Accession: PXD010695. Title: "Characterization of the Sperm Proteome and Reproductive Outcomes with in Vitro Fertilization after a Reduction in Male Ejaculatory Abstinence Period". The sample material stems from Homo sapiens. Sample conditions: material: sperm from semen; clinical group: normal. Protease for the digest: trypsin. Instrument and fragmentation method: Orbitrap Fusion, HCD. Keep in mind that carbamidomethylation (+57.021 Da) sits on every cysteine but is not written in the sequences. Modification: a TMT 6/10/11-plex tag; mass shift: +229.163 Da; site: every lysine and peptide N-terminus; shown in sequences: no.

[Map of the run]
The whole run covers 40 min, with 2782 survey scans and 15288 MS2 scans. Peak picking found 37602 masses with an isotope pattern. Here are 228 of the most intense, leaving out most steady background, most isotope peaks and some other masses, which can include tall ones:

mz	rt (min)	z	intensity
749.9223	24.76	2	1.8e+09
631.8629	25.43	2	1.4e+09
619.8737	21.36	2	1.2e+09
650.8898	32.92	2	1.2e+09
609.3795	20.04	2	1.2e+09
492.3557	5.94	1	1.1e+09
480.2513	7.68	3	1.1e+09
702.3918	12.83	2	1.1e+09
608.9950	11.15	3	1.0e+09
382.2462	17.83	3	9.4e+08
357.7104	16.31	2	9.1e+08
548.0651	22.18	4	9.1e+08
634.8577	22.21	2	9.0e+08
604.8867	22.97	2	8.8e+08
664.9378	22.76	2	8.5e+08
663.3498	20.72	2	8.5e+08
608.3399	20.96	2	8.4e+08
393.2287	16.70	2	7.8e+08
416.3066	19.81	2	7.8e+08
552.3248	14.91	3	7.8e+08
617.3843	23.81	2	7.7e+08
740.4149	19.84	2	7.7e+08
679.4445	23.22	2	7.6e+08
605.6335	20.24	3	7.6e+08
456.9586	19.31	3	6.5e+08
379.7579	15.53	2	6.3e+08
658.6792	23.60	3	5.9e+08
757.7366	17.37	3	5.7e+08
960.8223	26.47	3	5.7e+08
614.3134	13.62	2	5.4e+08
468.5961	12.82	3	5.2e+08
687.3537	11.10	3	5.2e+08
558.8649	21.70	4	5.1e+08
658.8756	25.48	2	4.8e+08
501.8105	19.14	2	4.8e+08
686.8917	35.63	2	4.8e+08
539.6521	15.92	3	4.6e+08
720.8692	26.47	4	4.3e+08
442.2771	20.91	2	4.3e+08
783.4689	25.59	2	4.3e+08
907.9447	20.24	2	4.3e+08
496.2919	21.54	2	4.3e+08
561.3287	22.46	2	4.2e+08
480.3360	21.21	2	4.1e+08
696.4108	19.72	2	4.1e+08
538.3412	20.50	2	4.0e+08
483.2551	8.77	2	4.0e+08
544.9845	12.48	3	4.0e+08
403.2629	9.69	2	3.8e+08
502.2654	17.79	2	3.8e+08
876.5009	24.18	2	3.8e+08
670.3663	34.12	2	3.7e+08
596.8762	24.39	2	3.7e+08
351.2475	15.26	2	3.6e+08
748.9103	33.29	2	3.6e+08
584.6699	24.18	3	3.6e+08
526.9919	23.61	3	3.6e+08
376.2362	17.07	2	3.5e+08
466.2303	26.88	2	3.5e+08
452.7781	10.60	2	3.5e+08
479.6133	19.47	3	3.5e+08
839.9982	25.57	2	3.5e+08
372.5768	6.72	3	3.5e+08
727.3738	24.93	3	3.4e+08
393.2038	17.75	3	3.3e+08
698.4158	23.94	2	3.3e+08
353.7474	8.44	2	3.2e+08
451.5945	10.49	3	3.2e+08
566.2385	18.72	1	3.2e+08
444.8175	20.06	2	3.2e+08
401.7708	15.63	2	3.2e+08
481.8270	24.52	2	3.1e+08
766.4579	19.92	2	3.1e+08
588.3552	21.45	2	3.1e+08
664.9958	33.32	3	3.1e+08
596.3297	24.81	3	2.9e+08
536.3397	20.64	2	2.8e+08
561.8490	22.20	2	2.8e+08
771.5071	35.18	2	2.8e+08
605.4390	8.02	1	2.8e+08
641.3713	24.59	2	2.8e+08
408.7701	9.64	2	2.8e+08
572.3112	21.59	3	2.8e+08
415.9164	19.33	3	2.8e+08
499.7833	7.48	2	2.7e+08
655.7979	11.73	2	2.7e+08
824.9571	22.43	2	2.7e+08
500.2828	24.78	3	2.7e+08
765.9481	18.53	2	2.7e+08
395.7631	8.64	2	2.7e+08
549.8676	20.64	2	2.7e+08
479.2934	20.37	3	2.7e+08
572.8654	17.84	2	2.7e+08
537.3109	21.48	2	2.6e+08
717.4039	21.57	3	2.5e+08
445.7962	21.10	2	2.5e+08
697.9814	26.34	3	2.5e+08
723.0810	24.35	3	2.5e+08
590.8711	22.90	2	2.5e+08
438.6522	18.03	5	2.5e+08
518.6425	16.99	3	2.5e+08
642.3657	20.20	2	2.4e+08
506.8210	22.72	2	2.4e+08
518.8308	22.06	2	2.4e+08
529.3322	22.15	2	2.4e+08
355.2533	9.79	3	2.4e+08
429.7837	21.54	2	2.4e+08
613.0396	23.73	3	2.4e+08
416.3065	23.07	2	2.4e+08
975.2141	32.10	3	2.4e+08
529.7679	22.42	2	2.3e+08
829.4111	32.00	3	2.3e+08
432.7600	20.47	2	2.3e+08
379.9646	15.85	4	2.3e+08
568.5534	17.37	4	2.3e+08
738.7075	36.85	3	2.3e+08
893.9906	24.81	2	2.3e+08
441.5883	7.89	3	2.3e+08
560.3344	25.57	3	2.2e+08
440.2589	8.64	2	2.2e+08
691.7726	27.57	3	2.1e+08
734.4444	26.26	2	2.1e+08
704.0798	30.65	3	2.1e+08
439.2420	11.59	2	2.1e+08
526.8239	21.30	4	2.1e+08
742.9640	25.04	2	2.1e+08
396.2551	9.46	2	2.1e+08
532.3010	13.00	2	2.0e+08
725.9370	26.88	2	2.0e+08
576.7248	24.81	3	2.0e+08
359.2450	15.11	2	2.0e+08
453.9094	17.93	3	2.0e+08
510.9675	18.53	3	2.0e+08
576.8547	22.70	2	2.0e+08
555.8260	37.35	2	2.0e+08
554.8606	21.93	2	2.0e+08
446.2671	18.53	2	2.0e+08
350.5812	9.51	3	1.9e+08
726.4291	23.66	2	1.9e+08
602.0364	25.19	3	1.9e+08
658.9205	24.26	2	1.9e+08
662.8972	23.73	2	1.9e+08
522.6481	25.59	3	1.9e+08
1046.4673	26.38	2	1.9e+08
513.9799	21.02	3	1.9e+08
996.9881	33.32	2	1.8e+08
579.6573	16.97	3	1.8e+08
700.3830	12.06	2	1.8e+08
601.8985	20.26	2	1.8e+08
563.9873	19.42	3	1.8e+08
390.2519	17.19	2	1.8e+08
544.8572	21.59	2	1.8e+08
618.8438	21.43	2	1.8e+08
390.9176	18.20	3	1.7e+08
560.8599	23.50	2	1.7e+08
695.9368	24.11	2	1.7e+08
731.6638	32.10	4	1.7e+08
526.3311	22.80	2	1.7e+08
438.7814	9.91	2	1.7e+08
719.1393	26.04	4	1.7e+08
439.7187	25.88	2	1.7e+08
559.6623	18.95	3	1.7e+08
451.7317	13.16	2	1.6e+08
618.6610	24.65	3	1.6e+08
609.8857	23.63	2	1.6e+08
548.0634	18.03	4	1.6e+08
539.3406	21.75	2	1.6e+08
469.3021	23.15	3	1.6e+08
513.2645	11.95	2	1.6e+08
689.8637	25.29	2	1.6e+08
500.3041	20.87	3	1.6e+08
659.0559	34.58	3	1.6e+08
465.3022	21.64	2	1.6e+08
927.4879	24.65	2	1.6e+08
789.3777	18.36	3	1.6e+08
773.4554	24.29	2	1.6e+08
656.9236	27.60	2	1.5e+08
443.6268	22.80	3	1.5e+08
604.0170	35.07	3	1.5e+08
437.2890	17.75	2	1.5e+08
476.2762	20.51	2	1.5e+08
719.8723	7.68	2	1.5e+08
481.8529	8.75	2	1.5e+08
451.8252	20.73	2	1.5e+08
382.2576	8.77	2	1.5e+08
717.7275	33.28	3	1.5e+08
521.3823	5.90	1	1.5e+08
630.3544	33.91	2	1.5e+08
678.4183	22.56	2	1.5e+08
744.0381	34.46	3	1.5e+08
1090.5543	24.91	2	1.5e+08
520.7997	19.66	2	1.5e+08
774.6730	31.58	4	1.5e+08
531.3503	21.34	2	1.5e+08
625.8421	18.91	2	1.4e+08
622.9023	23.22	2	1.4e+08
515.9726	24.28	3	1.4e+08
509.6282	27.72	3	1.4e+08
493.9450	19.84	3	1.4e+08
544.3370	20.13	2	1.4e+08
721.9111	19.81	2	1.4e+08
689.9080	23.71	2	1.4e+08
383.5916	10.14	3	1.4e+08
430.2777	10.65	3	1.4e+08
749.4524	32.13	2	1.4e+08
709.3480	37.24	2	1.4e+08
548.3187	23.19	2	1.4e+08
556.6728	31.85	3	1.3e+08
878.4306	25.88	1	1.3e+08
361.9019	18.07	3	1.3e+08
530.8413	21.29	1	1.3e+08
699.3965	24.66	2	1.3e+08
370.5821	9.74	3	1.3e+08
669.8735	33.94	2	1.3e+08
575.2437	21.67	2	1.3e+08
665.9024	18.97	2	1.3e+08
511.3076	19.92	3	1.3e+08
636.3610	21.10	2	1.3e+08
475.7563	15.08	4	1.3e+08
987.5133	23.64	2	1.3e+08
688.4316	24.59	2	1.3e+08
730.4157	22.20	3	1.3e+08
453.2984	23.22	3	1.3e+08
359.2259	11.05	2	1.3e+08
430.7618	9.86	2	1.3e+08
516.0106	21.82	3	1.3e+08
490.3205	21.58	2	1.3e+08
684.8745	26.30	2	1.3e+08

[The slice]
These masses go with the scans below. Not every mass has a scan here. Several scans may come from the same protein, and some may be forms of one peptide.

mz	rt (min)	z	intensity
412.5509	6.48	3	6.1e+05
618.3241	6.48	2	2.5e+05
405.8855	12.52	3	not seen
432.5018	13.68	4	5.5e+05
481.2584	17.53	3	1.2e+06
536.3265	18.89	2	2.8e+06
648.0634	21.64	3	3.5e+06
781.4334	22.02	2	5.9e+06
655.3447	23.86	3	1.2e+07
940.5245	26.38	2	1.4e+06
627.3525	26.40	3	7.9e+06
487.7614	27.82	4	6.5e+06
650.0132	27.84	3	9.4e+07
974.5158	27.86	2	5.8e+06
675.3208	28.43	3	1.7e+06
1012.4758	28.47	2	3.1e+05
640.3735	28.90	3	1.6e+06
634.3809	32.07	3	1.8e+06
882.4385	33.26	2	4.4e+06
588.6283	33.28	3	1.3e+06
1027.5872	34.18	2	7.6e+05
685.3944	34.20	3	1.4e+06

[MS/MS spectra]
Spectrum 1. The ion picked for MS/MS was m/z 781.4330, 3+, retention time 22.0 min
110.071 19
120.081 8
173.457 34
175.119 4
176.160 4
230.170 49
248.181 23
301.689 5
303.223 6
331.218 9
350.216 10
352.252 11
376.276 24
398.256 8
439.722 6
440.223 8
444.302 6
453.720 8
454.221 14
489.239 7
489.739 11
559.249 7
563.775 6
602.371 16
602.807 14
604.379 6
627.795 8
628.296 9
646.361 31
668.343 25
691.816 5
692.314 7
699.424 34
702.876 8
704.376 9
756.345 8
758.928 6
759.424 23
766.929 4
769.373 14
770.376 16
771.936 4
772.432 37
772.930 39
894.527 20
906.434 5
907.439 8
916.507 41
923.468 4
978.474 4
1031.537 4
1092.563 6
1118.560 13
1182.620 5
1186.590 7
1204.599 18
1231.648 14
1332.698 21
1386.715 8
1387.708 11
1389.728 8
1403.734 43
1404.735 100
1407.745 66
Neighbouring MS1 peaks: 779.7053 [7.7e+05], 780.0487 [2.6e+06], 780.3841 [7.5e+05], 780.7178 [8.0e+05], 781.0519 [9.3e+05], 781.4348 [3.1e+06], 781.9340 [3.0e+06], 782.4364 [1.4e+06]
Explained peaks: -
Best hit: no reliable match

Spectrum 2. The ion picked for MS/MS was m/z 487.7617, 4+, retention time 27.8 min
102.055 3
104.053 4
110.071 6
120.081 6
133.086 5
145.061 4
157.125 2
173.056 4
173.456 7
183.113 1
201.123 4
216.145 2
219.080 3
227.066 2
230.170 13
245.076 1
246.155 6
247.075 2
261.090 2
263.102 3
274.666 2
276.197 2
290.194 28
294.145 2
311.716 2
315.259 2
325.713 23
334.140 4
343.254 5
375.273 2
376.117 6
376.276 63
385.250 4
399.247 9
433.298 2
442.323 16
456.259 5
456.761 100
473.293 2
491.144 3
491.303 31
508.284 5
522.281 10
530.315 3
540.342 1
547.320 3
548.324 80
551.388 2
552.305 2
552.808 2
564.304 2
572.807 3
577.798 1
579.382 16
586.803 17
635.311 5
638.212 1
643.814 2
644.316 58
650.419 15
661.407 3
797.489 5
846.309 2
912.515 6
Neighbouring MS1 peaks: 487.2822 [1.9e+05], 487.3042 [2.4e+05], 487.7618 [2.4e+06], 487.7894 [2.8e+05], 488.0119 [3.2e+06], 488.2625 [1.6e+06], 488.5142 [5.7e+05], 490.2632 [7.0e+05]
Explained peaks:
376.276: y1 +K
491.303: y2 +D
246.155: y2++
548.324: y3 +G
274.666: y3++
661.407: y4 +L
343.254: b1 +I
442.323: b2 +V
579.382: b3 +H
290.194: b3++
650.419: b4 +A
325.713: b4++
797.489: b5 +F
399.247: b5++
912.515: b6 +D
456.761: b6++
522.281: b7++ +M
586.803: b8++ +E
644.316: b9++ +D
473.293: y2-H2O
530.315: y3-H2O
577.798: b8-H2O++
635.311: b9-H2O++
315.259: a1
551.388: a3
145.061: internal GD-CO
173.056: internal GD
219.080: internal DM-CO
227.066: internal ED-H2O
245.076: internal ED
247.075: internal DM
261.090: internal ME
263.102: internal FD
334.140: internal AFD
376.117: internal DME
491.144: internal DMED
102.055: imm(E)
104.053: imm(M)
110.071: imm(H)
120.081: imm(F)
230.170: whole tag
Best hit: IVHAFDMEDLGDK
Assignment confidence: 0.99
From: CDGSH iron-sulfur domain-containing protein 1 (CISD1, Q9NZ45)

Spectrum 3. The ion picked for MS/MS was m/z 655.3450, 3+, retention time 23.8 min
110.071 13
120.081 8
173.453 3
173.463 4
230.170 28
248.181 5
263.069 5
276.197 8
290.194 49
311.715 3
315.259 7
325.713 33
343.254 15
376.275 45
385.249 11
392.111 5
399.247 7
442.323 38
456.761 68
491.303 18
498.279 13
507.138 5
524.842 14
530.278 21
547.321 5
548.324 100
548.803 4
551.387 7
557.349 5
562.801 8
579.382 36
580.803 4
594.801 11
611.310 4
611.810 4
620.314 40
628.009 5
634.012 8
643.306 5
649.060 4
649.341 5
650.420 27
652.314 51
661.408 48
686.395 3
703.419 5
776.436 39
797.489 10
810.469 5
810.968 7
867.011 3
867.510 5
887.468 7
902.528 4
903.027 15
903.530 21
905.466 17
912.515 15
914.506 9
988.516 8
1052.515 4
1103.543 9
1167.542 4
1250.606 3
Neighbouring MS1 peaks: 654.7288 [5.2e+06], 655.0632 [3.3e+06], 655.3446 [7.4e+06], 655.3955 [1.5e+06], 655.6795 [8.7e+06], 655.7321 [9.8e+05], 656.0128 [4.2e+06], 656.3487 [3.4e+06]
Against scan 2, the neutral mass is about 16.00 Da heavier. Recurring here: scan 2's b5, b5++, b6, b6++, y1, y2, y3 and y4. Moved by the same mass, divided by the ion's charge: that scan's b7++ to 530.278, b8++ to 594.801, b9++ to 652.314.
Explained peaks:
376.275: y1 +K
491.303: y2 +D
548.324: y3 +G
661.408: y4 +L
776.436: y5 +D
1052.515: y7 +M[Oxidation]E
1167.542: y8 +D
343.254: b1 +I
442.323: b2 +V
579.382: b3 +H
290.194: b3++
650.420: b4 +A
325.713: b4++
797.489: b5 +F
399.247: b5++
912.515: b6 +D
456.761: b6++
530.278: b7++ +M[Oxidation]
594.801: b8++ +E
652.314: b9++ +D
887.468: y6-H2O
988.516: y7-CH4SO
1103.543: y8-CH4SO
1250.606: y9-CH4SO
643.306: b9-H2O++
315.259: a1
551.387: a3
634.012: parent-CH4SO+++
649.341: parent-H2O+++
263.069: internal DM[Oxidation]
392.111: internal DM[Oxidation]E
507.138: internal DM[Oxidation]ED
110.071: imm(H)
120.081: imm(F)
230.170: whole tag
Best hit: IVHAFDM[Oxidation]EDLGDK
Assignment confidence: 0.99
From: CDGSH iron-sulfur domain-containing protein 1 (CISD1, Q9NZ45)

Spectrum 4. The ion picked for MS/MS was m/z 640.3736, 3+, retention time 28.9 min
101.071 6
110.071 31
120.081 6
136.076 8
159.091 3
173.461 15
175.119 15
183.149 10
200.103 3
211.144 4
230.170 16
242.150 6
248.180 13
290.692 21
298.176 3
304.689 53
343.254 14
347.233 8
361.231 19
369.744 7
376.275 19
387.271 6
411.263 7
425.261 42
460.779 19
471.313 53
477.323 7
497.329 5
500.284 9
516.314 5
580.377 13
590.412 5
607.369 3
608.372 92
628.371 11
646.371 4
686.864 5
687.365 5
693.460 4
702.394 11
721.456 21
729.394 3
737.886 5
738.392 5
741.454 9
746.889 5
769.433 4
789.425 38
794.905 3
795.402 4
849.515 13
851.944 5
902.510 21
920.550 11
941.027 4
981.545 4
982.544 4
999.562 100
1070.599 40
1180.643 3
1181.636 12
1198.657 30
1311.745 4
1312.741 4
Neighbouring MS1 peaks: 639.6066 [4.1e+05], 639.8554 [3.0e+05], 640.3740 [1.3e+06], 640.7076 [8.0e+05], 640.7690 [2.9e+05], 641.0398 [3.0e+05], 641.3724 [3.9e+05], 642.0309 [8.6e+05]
Explained peaks:
175.119: y1 +R
387.271: y3 +LV
516.314: y4 +E
702.394: y5 +W
789.425: y6 +S
902.510: y7 +L
999.562: y8 +P
500.284: y8++
1070.599: y9 +A
1198.657: y10 +Q
1311.745: y11 +I
343.254: b1 +L
471.313: b2 +Q
608.372: b3 +H
304.689: b3++
721.456: b4 +I
361.231: b4++
849.515: b5 +Q
425.261: b5++
920.550: b6 +A
460.779: b6++
981.545: y8-H2O
982.544: y8-NH3
1180.643: y10-H2O
1181.636: y10-NH3
580.377: a3
693.460: a4
183.149: internal PL-CO
200.103: internal QA
211.144: internal PL
242.150: internal IQ
298.176: internal PLS
101.071: imm(Q)
110.071: imm(H)
159.091: imm(W)
230.170: whole tag
1312.741: y11 isotope
Best hit: LQHIQAPLSWELVR
Assignment confidence: 0.99
From: Thiol S-methyltransferase TMT1A (TMT1A, Q9H8H3)

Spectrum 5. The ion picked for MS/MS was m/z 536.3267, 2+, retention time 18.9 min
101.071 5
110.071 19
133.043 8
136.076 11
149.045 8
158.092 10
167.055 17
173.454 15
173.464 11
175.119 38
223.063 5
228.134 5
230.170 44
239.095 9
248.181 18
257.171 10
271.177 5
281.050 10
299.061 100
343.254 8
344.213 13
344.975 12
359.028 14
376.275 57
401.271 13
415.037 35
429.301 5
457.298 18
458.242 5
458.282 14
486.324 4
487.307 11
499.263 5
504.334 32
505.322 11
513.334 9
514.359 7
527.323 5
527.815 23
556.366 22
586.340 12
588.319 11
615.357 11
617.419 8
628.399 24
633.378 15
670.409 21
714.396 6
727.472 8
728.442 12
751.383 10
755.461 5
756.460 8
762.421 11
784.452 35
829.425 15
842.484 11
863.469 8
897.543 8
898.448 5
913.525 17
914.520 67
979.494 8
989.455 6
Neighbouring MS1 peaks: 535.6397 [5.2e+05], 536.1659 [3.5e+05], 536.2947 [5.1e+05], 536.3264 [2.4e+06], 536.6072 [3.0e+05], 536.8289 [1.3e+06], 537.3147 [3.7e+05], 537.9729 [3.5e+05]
Explained peaks:
175.119: y1 +R
615.357: y5
728.442: y6 +L
344.213: b1 +N
457.298: b2 +L
556.366: b3 +V
670.409: b4 +N
784.452: b5 +N
897.543: b6 +L
158.092: y1-NH3
271.177: y2-NH3
499.263: y4-NH3
429.301: a2
756.460: a5
527.323: parent-H2O++
527.815: parent-NH3++
230.170: whole tag
Best hit: NLVNNLR
Assignment confidence: 0.98
From: Myeloid cell nuclear differentiation antigen (MNDA, P41218)
Probably co-isolated: LDQQDCIQK [z=3] - y1 376.275, b2 458.282, y2 504.334, b3 586.340, y3 617.419, b4 714.396, b5 829.425, b6 989.455

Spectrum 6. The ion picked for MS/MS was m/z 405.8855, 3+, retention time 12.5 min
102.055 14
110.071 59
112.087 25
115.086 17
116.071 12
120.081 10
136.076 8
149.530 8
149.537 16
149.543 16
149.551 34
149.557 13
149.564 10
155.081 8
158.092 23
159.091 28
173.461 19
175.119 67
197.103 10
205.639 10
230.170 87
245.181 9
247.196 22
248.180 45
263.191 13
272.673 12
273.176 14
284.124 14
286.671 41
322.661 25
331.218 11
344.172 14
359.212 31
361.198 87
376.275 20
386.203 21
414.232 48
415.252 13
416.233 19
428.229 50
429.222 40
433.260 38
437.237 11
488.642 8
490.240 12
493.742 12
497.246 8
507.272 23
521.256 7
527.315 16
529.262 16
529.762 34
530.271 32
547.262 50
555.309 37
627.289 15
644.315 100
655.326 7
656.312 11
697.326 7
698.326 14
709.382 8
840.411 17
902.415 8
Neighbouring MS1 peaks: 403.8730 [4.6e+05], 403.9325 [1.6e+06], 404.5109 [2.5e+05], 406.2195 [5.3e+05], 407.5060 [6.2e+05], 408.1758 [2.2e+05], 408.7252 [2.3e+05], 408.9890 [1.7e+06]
Explained peaks:
175.119: y1 +R
361.198: y2 +W
490.240: y3 +E
547.262: y4 +G
644.315: y5 +P
322.661: y5++
429.222: y7++ +GR
359.212: b1 +E
416.233: b2 +G
286.671: b3++ +R
428.229: b6++ +PGE
158.092: y1-NH3
344.172: y2-NH3
627.289: y5-NH3
840.411: y7-NH3
555.309: b3-NH3
709.382: b5-NH3
331.218: a1
155.081: internal PG
284.124: internal PGE
102.055: imm(E)
112.087: imm(R-NH3)
159.091: imm(W)
230.170: whole tag
Best hit: EGRPGEWR
Assignment confidence: 0.99
From: Proline and serine-rich protein 2 (PROSER2, Q86WR7)

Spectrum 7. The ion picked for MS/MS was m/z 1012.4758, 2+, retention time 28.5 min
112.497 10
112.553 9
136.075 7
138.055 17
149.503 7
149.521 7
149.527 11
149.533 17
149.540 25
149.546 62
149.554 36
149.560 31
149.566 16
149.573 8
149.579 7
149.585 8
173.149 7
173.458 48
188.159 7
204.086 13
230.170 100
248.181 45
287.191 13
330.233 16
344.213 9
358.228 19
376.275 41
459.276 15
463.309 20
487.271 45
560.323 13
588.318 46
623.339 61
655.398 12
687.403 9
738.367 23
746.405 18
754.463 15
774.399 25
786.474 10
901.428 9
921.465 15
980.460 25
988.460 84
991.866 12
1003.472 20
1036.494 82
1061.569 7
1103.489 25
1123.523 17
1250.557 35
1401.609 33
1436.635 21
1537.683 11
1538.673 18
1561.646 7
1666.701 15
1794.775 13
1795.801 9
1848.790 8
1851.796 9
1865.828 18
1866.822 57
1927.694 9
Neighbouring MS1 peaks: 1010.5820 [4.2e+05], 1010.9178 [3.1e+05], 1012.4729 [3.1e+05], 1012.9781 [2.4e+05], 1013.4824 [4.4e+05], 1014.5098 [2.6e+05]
Explained peaks:
376.275: y1 +K
463.309: y2 +S
623.339: y3 +C
738.367: y4 +D
901.428: y5 +Y
988.460: y6 +S
1103.489: y7 +D
1250.557: y8 +F
1436.635: y9 +W
1537.683: y10 +T
287.191: b1 +G
358.228: b2 +A
487.271: b3 +E
588.318: b4 +T
774.399: b5 +W
921.465: b6 +F
1036.494: b7 +D
1123.523: b8 +S
1401.609: b10 +YD
1561.646: b11 +C
330.233: a2
459.276: a3
560.323: a4
746.405: a5
1003.472: parent-H2O++
136.075: imm(Y)
230.170: whole tag
Best hit: GAETWFDSYDCSK
Assignment confidence: 0.99
From: Bis(monoacylglycero)phosphate synthase CLN5 (CLN5, O75503)

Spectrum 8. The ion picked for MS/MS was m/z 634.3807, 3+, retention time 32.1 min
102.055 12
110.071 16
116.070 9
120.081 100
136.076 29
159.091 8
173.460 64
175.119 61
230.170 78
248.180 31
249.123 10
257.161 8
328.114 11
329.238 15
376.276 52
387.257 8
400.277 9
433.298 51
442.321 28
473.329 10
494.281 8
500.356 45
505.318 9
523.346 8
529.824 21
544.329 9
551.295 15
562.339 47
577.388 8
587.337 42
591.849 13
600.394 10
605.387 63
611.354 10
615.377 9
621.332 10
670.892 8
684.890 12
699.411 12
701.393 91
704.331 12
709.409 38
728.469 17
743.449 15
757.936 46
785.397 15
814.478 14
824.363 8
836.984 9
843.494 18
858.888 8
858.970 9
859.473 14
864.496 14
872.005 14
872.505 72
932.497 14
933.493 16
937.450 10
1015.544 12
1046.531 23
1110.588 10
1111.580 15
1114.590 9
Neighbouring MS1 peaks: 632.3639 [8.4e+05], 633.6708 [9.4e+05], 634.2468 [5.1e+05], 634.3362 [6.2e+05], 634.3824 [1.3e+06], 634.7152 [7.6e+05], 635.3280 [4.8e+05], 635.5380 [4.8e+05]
Explained peaks:
175.119: y1 +R
500.356: y4 +LIV
615.377: y5 +D
728.469: y6 +I
843.494: y7 +D
1015.544: y9 +GD
743.449: y11++ +KL
387.257: b2++ +WK
529.824: b5++ +LGD
587.337: b6++ +D
701.393: b8++ +ID
757.936: b9++ +L
814.478: b10++ +I
257.161: y2-NH3
159.091: imm(W)
230.170: whole tag
Best hit: WKLGDDIDLIVR
Assignment confidence: 0.99
From: Eukaryotic translation initiation factor 3 subunit D (EIF3D, O15371)

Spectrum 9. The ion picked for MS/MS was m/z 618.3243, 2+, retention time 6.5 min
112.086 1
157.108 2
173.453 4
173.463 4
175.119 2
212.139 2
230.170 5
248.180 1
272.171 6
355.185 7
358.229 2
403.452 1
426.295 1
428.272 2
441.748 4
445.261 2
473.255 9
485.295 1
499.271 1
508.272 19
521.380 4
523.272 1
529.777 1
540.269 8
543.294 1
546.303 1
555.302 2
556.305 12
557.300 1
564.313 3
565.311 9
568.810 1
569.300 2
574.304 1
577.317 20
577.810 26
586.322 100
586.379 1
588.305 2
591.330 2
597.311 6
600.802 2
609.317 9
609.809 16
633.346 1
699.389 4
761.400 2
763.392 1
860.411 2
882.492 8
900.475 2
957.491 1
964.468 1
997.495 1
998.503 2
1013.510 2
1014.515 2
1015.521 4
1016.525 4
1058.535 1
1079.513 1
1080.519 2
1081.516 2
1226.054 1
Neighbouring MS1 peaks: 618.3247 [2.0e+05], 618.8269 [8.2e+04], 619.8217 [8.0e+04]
Explained peaks:
175.119: y1 +R
272.171: y2 +P
428.272: y3 +R
763.392: y6 +TSM[Oxidation]
358.229: b1 +Q
473.255: b2 +D
574.304: b3 +T
964.468: b6 +SM[Oxidation]R
157.108: y1-H2O
557.300: y4-H2O
699.389: y6-CH4SO
860.411: y7-H2O
900.475: b6-CH4SO
445.261: a2
546.303: a3
586.322: parent-CH4SO++
609.317: parent-H2O++
609.809: parent-NH3++
112.086: imm(R-NH3)
230.170: whole tag
Best hit: QDTSM[Oxidation]RPR
Assignment confidence: 0.99
From: Izumo sperm-egg fusion protein 4 (IZUMO4, Q1ZYL8)

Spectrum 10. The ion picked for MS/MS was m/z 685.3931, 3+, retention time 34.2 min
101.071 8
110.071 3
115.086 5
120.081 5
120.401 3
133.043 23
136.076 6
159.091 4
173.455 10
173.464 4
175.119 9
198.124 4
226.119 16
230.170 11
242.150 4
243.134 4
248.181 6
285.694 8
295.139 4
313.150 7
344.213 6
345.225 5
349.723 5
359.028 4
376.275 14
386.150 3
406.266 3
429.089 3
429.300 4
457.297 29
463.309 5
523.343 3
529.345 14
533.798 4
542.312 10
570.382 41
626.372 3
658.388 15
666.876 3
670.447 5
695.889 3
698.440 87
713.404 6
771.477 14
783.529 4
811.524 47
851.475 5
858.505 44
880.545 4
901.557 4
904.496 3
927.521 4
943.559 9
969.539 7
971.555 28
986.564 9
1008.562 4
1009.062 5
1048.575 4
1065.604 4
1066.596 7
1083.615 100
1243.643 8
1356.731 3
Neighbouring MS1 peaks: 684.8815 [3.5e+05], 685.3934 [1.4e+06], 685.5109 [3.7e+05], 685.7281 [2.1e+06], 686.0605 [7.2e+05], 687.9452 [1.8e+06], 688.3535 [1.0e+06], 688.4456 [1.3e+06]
Explained peaks:
175.119: y1 +R
345.225: y3 +AV
529.345: y5 +AL
658.388: y6 +E
771.477: y7 +L
858.505: y8 +S
986.564: y9 +Q
1083.615: y10 +P
542.312: y10++
1243.643: y11 +C
1356.731: y12 +L
344.213: b1 +N
457.297: b2 +L
570.382: b3 +L
698.440: b4 +Q
811.524: b5 +L
971.555: b6 +C
969.539: y9-NH3
1065.604: y10-H2O
1066.596: y10-NH3
533.798: y10-NH3++
429.300: a2
670.447: a4
783.529: a5
943.559: a6
198.124: internal PQ-CO
226.119: internal PQ
242.150: internal LQ
243.134: internal LE
295.139: internal PQS-H2O
313.150: internal PQS
386.150: internal CPQ
101.071: imm(Q)
133.043: imm(C(cam))
230.170: whole tag
Best hit: NLLQLCPQSLEALAVR
Assignment confidence: 0.99
From: Connector enhancer of kinase suppressor of ras 1 (CNKSR1, Q969H4)

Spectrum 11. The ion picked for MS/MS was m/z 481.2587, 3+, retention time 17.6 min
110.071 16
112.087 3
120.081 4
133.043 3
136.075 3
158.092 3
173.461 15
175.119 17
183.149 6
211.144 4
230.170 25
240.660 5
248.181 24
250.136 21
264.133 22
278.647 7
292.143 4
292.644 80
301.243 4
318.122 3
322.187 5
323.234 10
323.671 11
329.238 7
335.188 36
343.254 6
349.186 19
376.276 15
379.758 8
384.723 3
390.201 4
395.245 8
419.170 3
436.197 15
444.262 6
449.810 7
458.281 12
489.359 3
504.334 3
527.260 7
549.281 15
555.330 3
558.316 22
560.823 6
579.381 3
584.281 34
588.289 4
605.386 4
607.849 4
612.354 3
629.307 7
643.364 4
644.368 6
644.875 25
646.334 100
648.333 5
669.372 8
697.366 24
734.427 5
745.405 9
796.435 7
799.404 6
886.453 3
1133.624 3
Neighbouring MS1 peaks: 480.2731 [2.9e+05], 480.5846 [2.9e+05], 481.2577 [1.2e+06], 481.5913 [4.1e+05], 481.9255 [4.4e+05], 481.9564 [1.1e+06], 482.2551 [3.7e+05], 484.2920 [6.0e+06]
Explained peaks:
175.119: y1 +R
436.197: y3 +TC
549.281: y4 +L
646.334: y5 +P
323.671: y5++
745.405: y6 +V
390.201: b1 +C
527.260: b2 +H
264.133: b2++
584.281: b3 +G
292.644: b3++
697.366: b4 +L
349.186: b4++
796.435: b5 +V
158.092: y1-NH3
318.122: y2-NH3
419.170: y3-NH3
629.307: y5-NH3
669.372: a4
183.149: internal PL-CO
211.144: internal PL
110.071: imm(H)
112.087: imm(R-NH3)
133.043: imm(C(cam))
230.170: whole tag
Best hit: CHGLVPLTCR
Assignment confidence: 0.99
From: Protein kinase C zeta type (PRKCZ, Q05513)

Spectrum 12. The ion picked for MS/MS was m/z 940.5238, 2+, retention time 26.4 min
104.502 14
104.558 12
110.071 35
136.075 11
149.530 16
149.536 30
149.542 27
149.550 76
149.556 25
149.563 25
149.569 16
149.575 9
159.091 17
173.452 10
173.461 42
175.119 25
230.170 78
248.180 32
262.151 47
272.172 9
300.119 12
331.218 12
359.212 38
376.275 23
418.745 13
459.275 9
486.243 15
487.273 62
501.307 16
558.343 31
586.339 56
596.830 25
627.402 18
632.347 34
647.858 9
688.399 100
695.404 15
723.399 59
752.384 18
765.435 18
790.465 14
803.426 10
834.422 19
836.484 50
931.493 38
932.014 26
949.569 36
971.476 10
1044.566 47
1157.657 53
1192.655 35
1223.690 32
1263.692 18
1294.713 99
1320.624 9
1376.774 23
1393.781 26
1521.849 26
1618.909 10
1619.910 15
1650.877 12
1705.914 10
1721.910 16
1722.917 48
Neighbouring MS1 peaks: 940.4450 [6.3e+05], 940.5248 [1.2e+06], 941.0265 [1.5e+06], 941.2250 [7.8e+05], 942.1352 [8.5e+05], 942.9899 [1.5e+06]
Explained peaks:
175.119: y1 +R
262.151: y2 +S
688.399: y6
803.426: y7 +N[Deamidated]
931.493: y8 +Q
1044.566: y9 +I
1157.657: y10 +L
1294.713: y11 +H
647.858: y11++
1393.781: y12 +V
1521.849: y13 +Q
359.212: b1 +E
487.273: b2 +Q
586.339: b3 +V
723.399: b4 +H
836.484: b5 +L
949.569: b6 +I
1192.655: b8 +QN[Deamidated]
596.830: b8++
1263.692: b9 +A
632.347: b9++
1376.774: b10 +I
1618.909: b12 +IE
331.218: a1
459.275: a2
558.343: a3
695.404: a4
932.014: parent-NH3++
110.071: imm(H)
230.170: whole tag
1619.910: b12 isotope
Best hit: EQVHLIQN[Deamidated]AIIESR
Assignment confidence: 0.99
From: Izumo sperm-egg fusion protein 4 (IZUMO4, Q1ZYL8)

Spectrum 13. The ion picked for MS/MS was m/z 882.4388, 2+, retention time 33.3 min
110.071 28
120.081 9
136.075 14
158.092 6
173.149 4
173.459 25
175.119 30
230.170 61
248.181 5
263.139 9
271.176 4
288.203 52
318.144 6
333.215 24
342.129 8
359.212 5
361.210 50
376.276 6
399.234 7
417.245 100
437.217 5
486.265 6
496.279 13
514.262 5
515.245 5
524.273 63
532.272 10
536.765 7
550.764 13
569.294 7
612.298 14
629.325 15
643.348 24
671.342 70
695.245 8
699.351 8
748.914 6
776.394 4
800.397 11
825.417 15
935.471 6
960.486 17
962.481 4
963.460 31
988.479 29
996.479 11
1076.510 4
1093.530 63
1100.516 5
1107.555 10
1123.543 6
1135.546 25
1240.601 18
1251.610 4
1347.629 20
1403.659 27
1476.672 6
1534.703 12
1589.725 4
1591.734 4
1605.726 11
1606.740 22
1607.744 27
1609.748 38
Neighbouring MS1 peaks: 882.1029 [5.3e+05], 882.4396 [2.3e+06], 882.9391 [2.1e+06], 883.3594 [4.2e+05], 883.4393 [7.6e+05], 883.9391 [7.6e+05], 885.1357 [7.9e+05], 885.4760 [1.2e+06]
Explained peaks:
175.119: y1 +R
288.203: y2 +L
417.245: y3 +E
532.272: y4 +N[Deamidated]
629.325: y5 +P
776.394: y6 +F
996.479: y8 +GY
1093.530: y9 +P
1240.601: y10 +F
1403.659: y11 +Y
361.210: b1 +M
524.273: b2 +Y
671.342: b3 +F
825.417: b5 +PG
988.479: b6 +Y
1135.546: b7 +F
1347.629: b9 +PN[Deamidated]
1476.672: b10 +E
158.092: y1-NH3
271.176: y2-NH3
399.234: y3-H2O
514.262: y4-H2O
515.245: y4-NH3
612.298: y5-NH3
1076.510: y9-NH3
333.215: a1
496.279: a2
643.348: a3
960.486: a6
1107.555: a7
318.144: internal PGY
342.129: internal PN[Deamidated]E
120.081: imm(F)
136.075: imm(Y)
230.170: whole tag
Best hit: MYFPGYFPN[Deamidated]ELR
Assignment confidence: 0.99
From: Izumo sperm-egg fusion protein 4 (IZUMO4, Q1ZYL8)

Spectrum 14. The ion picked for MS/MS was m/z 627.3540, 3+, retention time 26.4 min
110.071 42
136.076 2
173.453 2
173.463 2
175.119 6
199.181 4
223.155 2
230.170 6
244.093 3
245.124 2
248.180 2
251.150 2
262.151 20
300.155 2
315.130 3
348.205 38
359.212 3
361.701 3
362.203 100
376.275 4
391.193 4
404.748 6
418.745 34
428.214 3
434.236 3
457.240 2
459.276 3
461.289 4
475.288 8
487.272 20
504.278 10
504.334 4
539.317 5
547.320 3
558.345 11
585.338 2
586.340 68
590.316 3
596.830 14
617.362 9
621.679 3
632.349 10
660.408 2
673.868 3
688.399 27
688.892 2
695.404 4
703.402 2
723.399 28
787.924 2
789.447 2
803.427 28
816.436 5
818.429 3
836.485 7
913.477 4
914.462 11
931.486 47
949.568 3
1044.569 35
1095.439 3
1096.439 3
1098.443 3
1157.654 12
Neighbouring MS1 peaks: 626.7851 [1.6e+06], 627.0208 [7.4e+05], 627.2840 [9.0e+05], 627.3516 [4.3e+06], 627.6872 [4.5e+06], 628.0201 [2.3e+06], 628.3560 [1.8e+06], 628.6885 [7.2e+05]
The same neutral mass as scan 12, at another charge and at about the same time. Shared peaks include scan 12's b9++, y1, y2, y6, y7, y8, y9 and y10.
Explained peaks:
175.119: y1 +R
262.151: y2 +S
391.193: y3 +E
504.278: y4 +I
617.362: y5 +I
688.399: y6 +A
803.427: y7 +N[Deamidated]
931.486: y8 +Q
1044.569: y9 +I
1157.654: y10 +L
359.212: b1 +E
487.272: b2 +Q
586.340: b3 +V
723.399: b4 +H
362.203: b4++
836.485: b5 +L
418.745: b5++
949.568: b6 +I
475.288: b6++
539.317: b7++ +Q
596.830: b8++ +N[Deamidated]
632.349: b9++ +A
688.892: b10++ +I
245.124: y2-NH3
913.477: y8-H2O
914.462: y8-NH3
457.240: y8-H2O++
459.276: a2
558.345: a3
695.404: a4
621.679: parent-NH3+++
223.155: internal HL-CO
244.093: internal QN[Deamidated]
251.150: internal HL
300.155: internal N[Deamidated]AI
315.130: internal QN[Deamidated]A
428.214: internal IQN[Deamidated]A
110.071: imm(H)
230.170: whole tag
Best hit: EQVHLIQN[Deamidated]AIIESR
Assignment confidence: 0.99
From: Izumo sperm-egg fusion protein 4 (IZUMO4, Q1ZYL8)

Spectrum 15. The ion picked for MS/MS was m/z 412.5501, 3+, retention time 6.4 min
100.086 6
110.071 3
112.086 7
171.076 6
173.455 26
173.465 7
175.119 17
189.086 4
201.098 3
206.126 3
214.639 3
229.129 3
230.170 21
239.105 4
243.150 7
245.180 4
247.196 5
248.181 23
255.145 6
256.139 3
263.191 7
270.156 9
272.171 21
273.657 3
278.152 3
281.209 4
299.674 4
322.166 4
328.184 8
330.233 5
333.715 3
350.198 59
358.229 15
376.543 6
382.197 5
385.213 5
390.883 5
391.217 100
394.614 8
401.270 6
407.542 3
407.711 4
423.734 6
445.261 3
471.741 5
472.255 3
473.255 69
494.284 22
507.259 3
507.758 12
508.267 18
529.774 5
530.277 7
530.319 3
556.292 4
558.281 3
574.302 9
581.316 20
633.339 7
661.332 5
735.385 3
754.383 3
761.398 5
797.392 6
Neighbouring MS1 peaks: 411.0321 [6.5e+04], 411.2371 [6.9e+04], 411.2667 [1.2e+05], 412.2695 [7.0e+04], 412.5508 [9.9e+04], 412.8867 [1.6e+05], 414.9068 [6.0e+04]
Same neutral mass as scan 9, at another charge and at about the same time. Recurring here: scan 9's b1, b2, b3, y1 and y2.
Explained peaks:
175.119: y1 +R
272.171: y2 +P
214.639: y3++ +R
382.197: y6++ +TSM[Oxidation]
358.229: b1 +Q
473.255: b2 +D
574.302: b3 +T
661.332: b4 +S
255.145: y2-NH3
206.126: y3-NH3++
558.281: y4-NH3
350.198: y6-CH4SO++
556.292: b3-H2O
330.233: a1
445.261: a2
633.339: a4
391.217: parent-CH4SO+++
112.086: imm(R-NH3)
230.170: whole tag
Best hit: QDTSM[Oxidation]RPR
Assignment confidence: 0.99
From: Izumo sperm-egg fusion protein 4 (IZUMO4, Q1ZYL8)

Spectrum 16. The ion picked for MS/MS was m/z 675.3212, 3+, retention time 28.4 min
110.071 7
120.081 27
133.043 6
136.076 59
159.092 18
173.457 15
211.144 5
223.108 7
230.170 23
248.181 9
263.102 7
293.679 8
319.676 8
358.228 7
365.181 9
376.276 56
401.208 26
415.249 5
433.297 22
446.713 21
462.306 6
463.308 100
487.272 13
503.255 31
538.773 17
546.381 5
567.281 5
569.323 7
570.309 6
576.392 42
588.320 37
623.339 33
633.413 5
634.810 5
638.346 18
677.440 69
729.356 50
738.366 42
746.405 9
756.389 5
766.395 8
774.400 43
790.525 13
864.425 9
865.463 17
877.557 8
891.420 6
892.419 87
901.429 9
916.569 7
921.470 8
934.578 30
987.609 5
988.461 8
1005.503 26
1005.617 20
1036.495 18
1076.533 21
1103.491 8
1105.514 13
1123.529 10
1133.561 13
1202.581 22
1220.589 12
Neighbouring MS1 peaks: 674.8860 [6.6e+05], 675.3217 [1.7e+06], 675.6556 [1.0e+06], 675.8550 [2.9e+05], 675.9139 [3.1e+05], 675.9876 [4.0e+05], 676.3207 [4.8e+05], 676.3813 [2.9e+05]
The same neutral mass as scan 7, at another charge and at about the same time. The peaks in common include that scan's b8, y1, y2, y3, y4, y5, y6 and y7.
Explained peaks:
376.276: y1 +K
463.308: y2 +S
623.339: y3 +C
738.366: y4 +D
901.429: y5 +Y
988.461: y6 +S
1103.491: y7 +D
358.228: b2 +GA
487.272: b3 +E
588.320: b4 +T
774.400: b5 +W
921.470: b6 +F
1036.495: b7 +D
1123.529: b8 +S
570.309: b4-H2O
756.389: b5-H2O
1105.514: b8-H2O
746.405: a5
263.102: internal FD
120.081: imm(F)
133.043: imm(C(cam))
136.076: imm(Y)
159.092: imm(W)
230.170: whole tag
Best hit: GAETWFDSYDCSK
Assignment confidence: 0.99
From: Bis(monoacylglycero)phosphate synthase CLN5 (CLN5, O75503)

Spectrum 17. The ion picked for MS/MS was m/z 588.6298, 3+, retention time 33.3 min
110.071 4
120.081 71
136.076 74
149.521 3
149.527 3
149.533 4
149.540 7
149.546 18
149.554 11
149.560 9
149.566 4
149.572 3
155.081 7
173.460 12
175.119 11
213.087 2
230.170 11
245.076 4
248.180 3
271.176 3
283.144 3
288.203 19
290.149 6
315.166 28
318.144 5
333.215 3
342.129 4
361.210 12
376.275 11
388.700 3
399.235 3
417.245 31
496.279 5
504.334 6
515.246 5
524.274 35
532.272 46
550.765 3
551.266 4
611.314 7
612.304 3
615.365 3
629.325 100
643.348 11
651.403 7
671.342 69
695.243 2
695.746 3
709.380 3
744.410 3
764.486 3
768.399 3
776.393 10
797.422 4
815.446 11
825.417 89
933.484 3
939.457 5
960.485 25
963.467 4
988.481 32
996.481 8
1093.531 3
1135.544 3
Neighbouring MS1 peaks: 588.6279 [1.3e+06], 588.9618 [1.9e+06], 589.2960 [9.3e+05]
Same neutral mass as scan 13, in a different charge state and at about the same time. Shared peaks include scan 13's y1, y2, y3, y4, y5, y6, y8 and y9.
Explained peaks:
175.119: y1 +R
288.203: y2 +L
417.245: y3 +E
532.272: y4 +N[Deamidated]
629.325: y5 +P
315.166: y5++
776.393: y6 +F
388.700: y6++
939.457: y7 +Y
996.481: y8 +G
1093.531: y9 +P
361.210: b1 +M
524.274: b2 +Y
671.342: b3 +F
768.399: b4 +P
825.417: b5 +G
988.481: b6 +Y
1135.544: b7 +F
271.176: y2-NH3
399.235: y3-H2O
515.246: y4-NH3
611.314: y5-H2O
612.304: y5-NH3
333.215: a1
496.279: a2
643.348: a3
797.422: a5
960.485: a6
155.081: internal PG
213.087: internal PN[Deamidated]
245.076: internal N[Deamidated]E
318.144: internal PGY
342.129: internal PN[Deamidated]E
120.081: imm(F)
136.076: imm(Y)
230.170: whole tag
Best hit: MYFPGYFPN[Deamidated]ELR
Assignment confidence: 0.99
From: Izumo sperm-egg fusion protein 4 (IZUMO4, Q1ZYL8)

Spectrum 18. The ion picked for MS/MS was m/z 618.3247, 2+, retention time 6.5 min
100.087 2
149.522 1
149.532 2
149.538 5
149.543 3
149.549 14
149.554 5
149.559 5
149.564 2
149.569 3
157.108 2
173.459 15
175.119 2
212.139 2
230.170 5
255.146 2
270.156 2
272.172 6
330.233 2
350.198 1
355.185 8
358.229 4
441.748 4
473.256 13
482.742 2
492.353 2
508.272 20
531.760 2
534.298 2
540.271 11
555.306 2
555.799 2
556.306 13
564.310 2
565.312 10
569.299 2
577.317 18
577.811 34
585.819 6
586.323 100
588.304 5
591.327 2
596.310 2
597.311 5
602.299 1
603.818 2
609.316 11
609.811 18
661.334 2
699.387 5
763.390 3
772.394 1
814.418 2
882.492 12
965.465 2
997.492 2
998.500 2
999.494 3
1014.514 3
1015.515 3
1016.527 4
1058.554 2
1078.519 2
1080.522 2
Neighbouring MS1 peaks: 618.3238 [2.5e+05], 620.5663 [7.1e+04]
The same precursor as scan 9 and at about the same time. Shared peaks include scan 9's b1, b2, y1, y2 and y6.
Explained peaks:
175.119: y1 +R
272.172: y2 +P
763.390: y6
358.229: b1 +Q
473.256: b2 +D
661.334: b4 +TS
482.742: b6++ +M[Oxidation]R
157.108: y1-H2O
255.146: y2-NH3
699.387: y6-CH4SO
814.418: y7-CH4SO
330.233: a1
586.323: parent-CH4SO++
609.316: parent-H2O++
609.811: parent-NH3++
230.170: whole tag
Best hit: QDTSM[Oxidation]RPR
Assignment confidence: 0.90
From: Izumo sperm-egg fusion protein 4 (IZUMO4, Q1ZYL8)

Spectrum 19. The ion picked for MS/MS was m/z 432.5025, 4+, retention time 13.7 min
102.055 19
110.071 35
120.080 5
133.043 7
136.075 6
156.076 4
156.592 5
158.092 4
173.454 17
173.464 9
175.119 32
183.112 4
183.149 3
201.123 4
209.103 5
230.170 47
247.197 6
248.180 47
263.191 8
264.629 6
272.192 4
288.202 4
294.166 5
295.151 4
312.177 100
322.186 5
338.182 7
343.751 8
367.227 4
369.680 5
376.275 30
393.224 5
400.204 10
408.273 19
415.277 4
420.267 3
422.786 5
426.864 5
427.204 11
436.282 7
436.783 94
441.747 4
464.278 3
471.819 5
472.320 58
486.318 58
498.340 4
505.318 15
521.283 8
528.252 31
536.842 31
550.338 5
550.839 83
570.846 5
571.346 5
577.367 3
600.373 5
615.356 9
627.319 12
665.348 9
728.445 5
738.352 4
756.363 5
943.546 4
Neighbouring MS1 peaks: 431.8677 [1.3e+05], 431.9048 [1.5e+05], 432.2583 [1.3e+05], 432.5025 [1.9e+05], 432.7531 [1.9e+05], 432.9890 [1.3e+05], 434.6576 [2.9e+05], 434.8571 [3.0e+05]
Explained peaks:
175.119: y1 +R
312.177: y2 +H
156.592: y2++
427.204: y3 +D
528.252: y4 +T
264.629: y4++
627.319: y5 +V
756.363: y6 +E
343.751: b2++ +VK
408.273: b3++ +E
436.783: b4++ +G
486.318: b5++ +V
550.839: b6++ +E
600.373: b7++ +V
158.092: y1-NH3
294.166: y2-H2O
295.151: y2-NH3
738.352: y6-H2O
369.680: y6-H2O++
183.112: internal VT-H2O
201.123: internal VT
102.055: imm(E)
110.071: imm(H)
230.170: whole tag
Best hit: VKEGVEVTDHR
Assignment confidence: 0.99
From: Acetyl-CoA carboxylase 2 (ACACB, O00763)

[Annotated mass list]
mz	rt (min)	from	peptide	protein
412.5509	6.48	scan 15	QDTSM[Oxidation]RPR	IZUMO4
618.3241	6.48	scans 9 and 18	QDTSM[Oxidation]RPR	IZUMO4
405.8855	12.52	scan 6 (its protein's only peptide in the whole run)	EGRPGEWR	PROSER2 (rests on one peptide)
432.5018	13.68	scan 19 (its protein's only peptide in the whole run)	VKEGVEVTDHR	ACACB (rests on one peptide)
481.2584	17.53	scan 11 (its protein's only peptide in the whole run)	CHGLVPLTCR	PRKCZ (rests on one peptide)
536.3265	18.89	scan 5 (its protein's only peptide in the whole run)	NLVNNLR	MNDA (rests on one peptide)
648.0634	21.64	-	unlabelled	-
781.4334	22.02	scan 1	unlabelled	-
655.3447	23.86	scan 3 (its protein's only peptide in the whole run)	IVHAFDM[Oxidation]EDLGDK	CISD1 (rests on one peptide)
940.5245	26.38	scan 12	EQVHLIQN[Deamidated]AIIESR	IZUMO4
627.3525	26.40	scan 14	EQVHLIQN[Deamidated]AIIESR	IZUMO4
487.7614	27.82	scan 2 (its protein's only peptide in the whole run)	IVHAFDMEDLGDK	CISD1 (rests on one peptide)
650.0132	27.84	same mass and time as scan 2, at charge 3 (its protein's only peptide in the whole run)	IVHAFDMEDLGDK	CISD1 (rests on one peptide)
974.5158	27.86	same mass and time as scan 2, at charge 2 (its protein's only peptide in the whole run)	IVHAFDMEDLGDK	CISD1 (rests on one peptide)
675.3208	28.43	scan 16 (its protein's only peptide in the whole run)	GAETWFDSYDCSK	CLN5 (rests on one peptide)
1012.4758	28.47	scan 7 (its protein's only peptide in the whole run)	GAETWFDSYDCSK	CLN5 (rests on one peptide)
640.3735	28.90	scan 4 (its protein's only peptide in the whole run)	LQHIQAPLSWELVR	TMT1A (rests on one peptide)
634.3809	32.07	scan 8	WKLGDDIDLIVR	EIF3D
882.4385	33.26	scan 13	MYFPGYFPN[Deamidated]ELR	IZUMO4
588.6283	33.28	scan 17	MYFPGYFPN[Deamidated]ELR	IZUMO4
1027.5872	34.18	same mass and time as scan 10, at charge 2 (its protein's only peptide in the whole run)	NLLQLCPQSLEALAVR	CNKSR1 (rests on one peptide)
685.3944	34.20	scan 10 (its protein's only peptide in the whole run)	NLLQLCPQSLEALAVR	CNKSR1 (rests on one peptide)

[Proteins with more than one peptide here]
- Scans 9, 12, 13, 14, 15, 17 and 18: 3 peptides of Izumo sperm-egg fusion protein 4 (IZUMO4, Q1ZYL8). These scans cover residues 96-107, 112-125 and 180-187 of its 232 residues.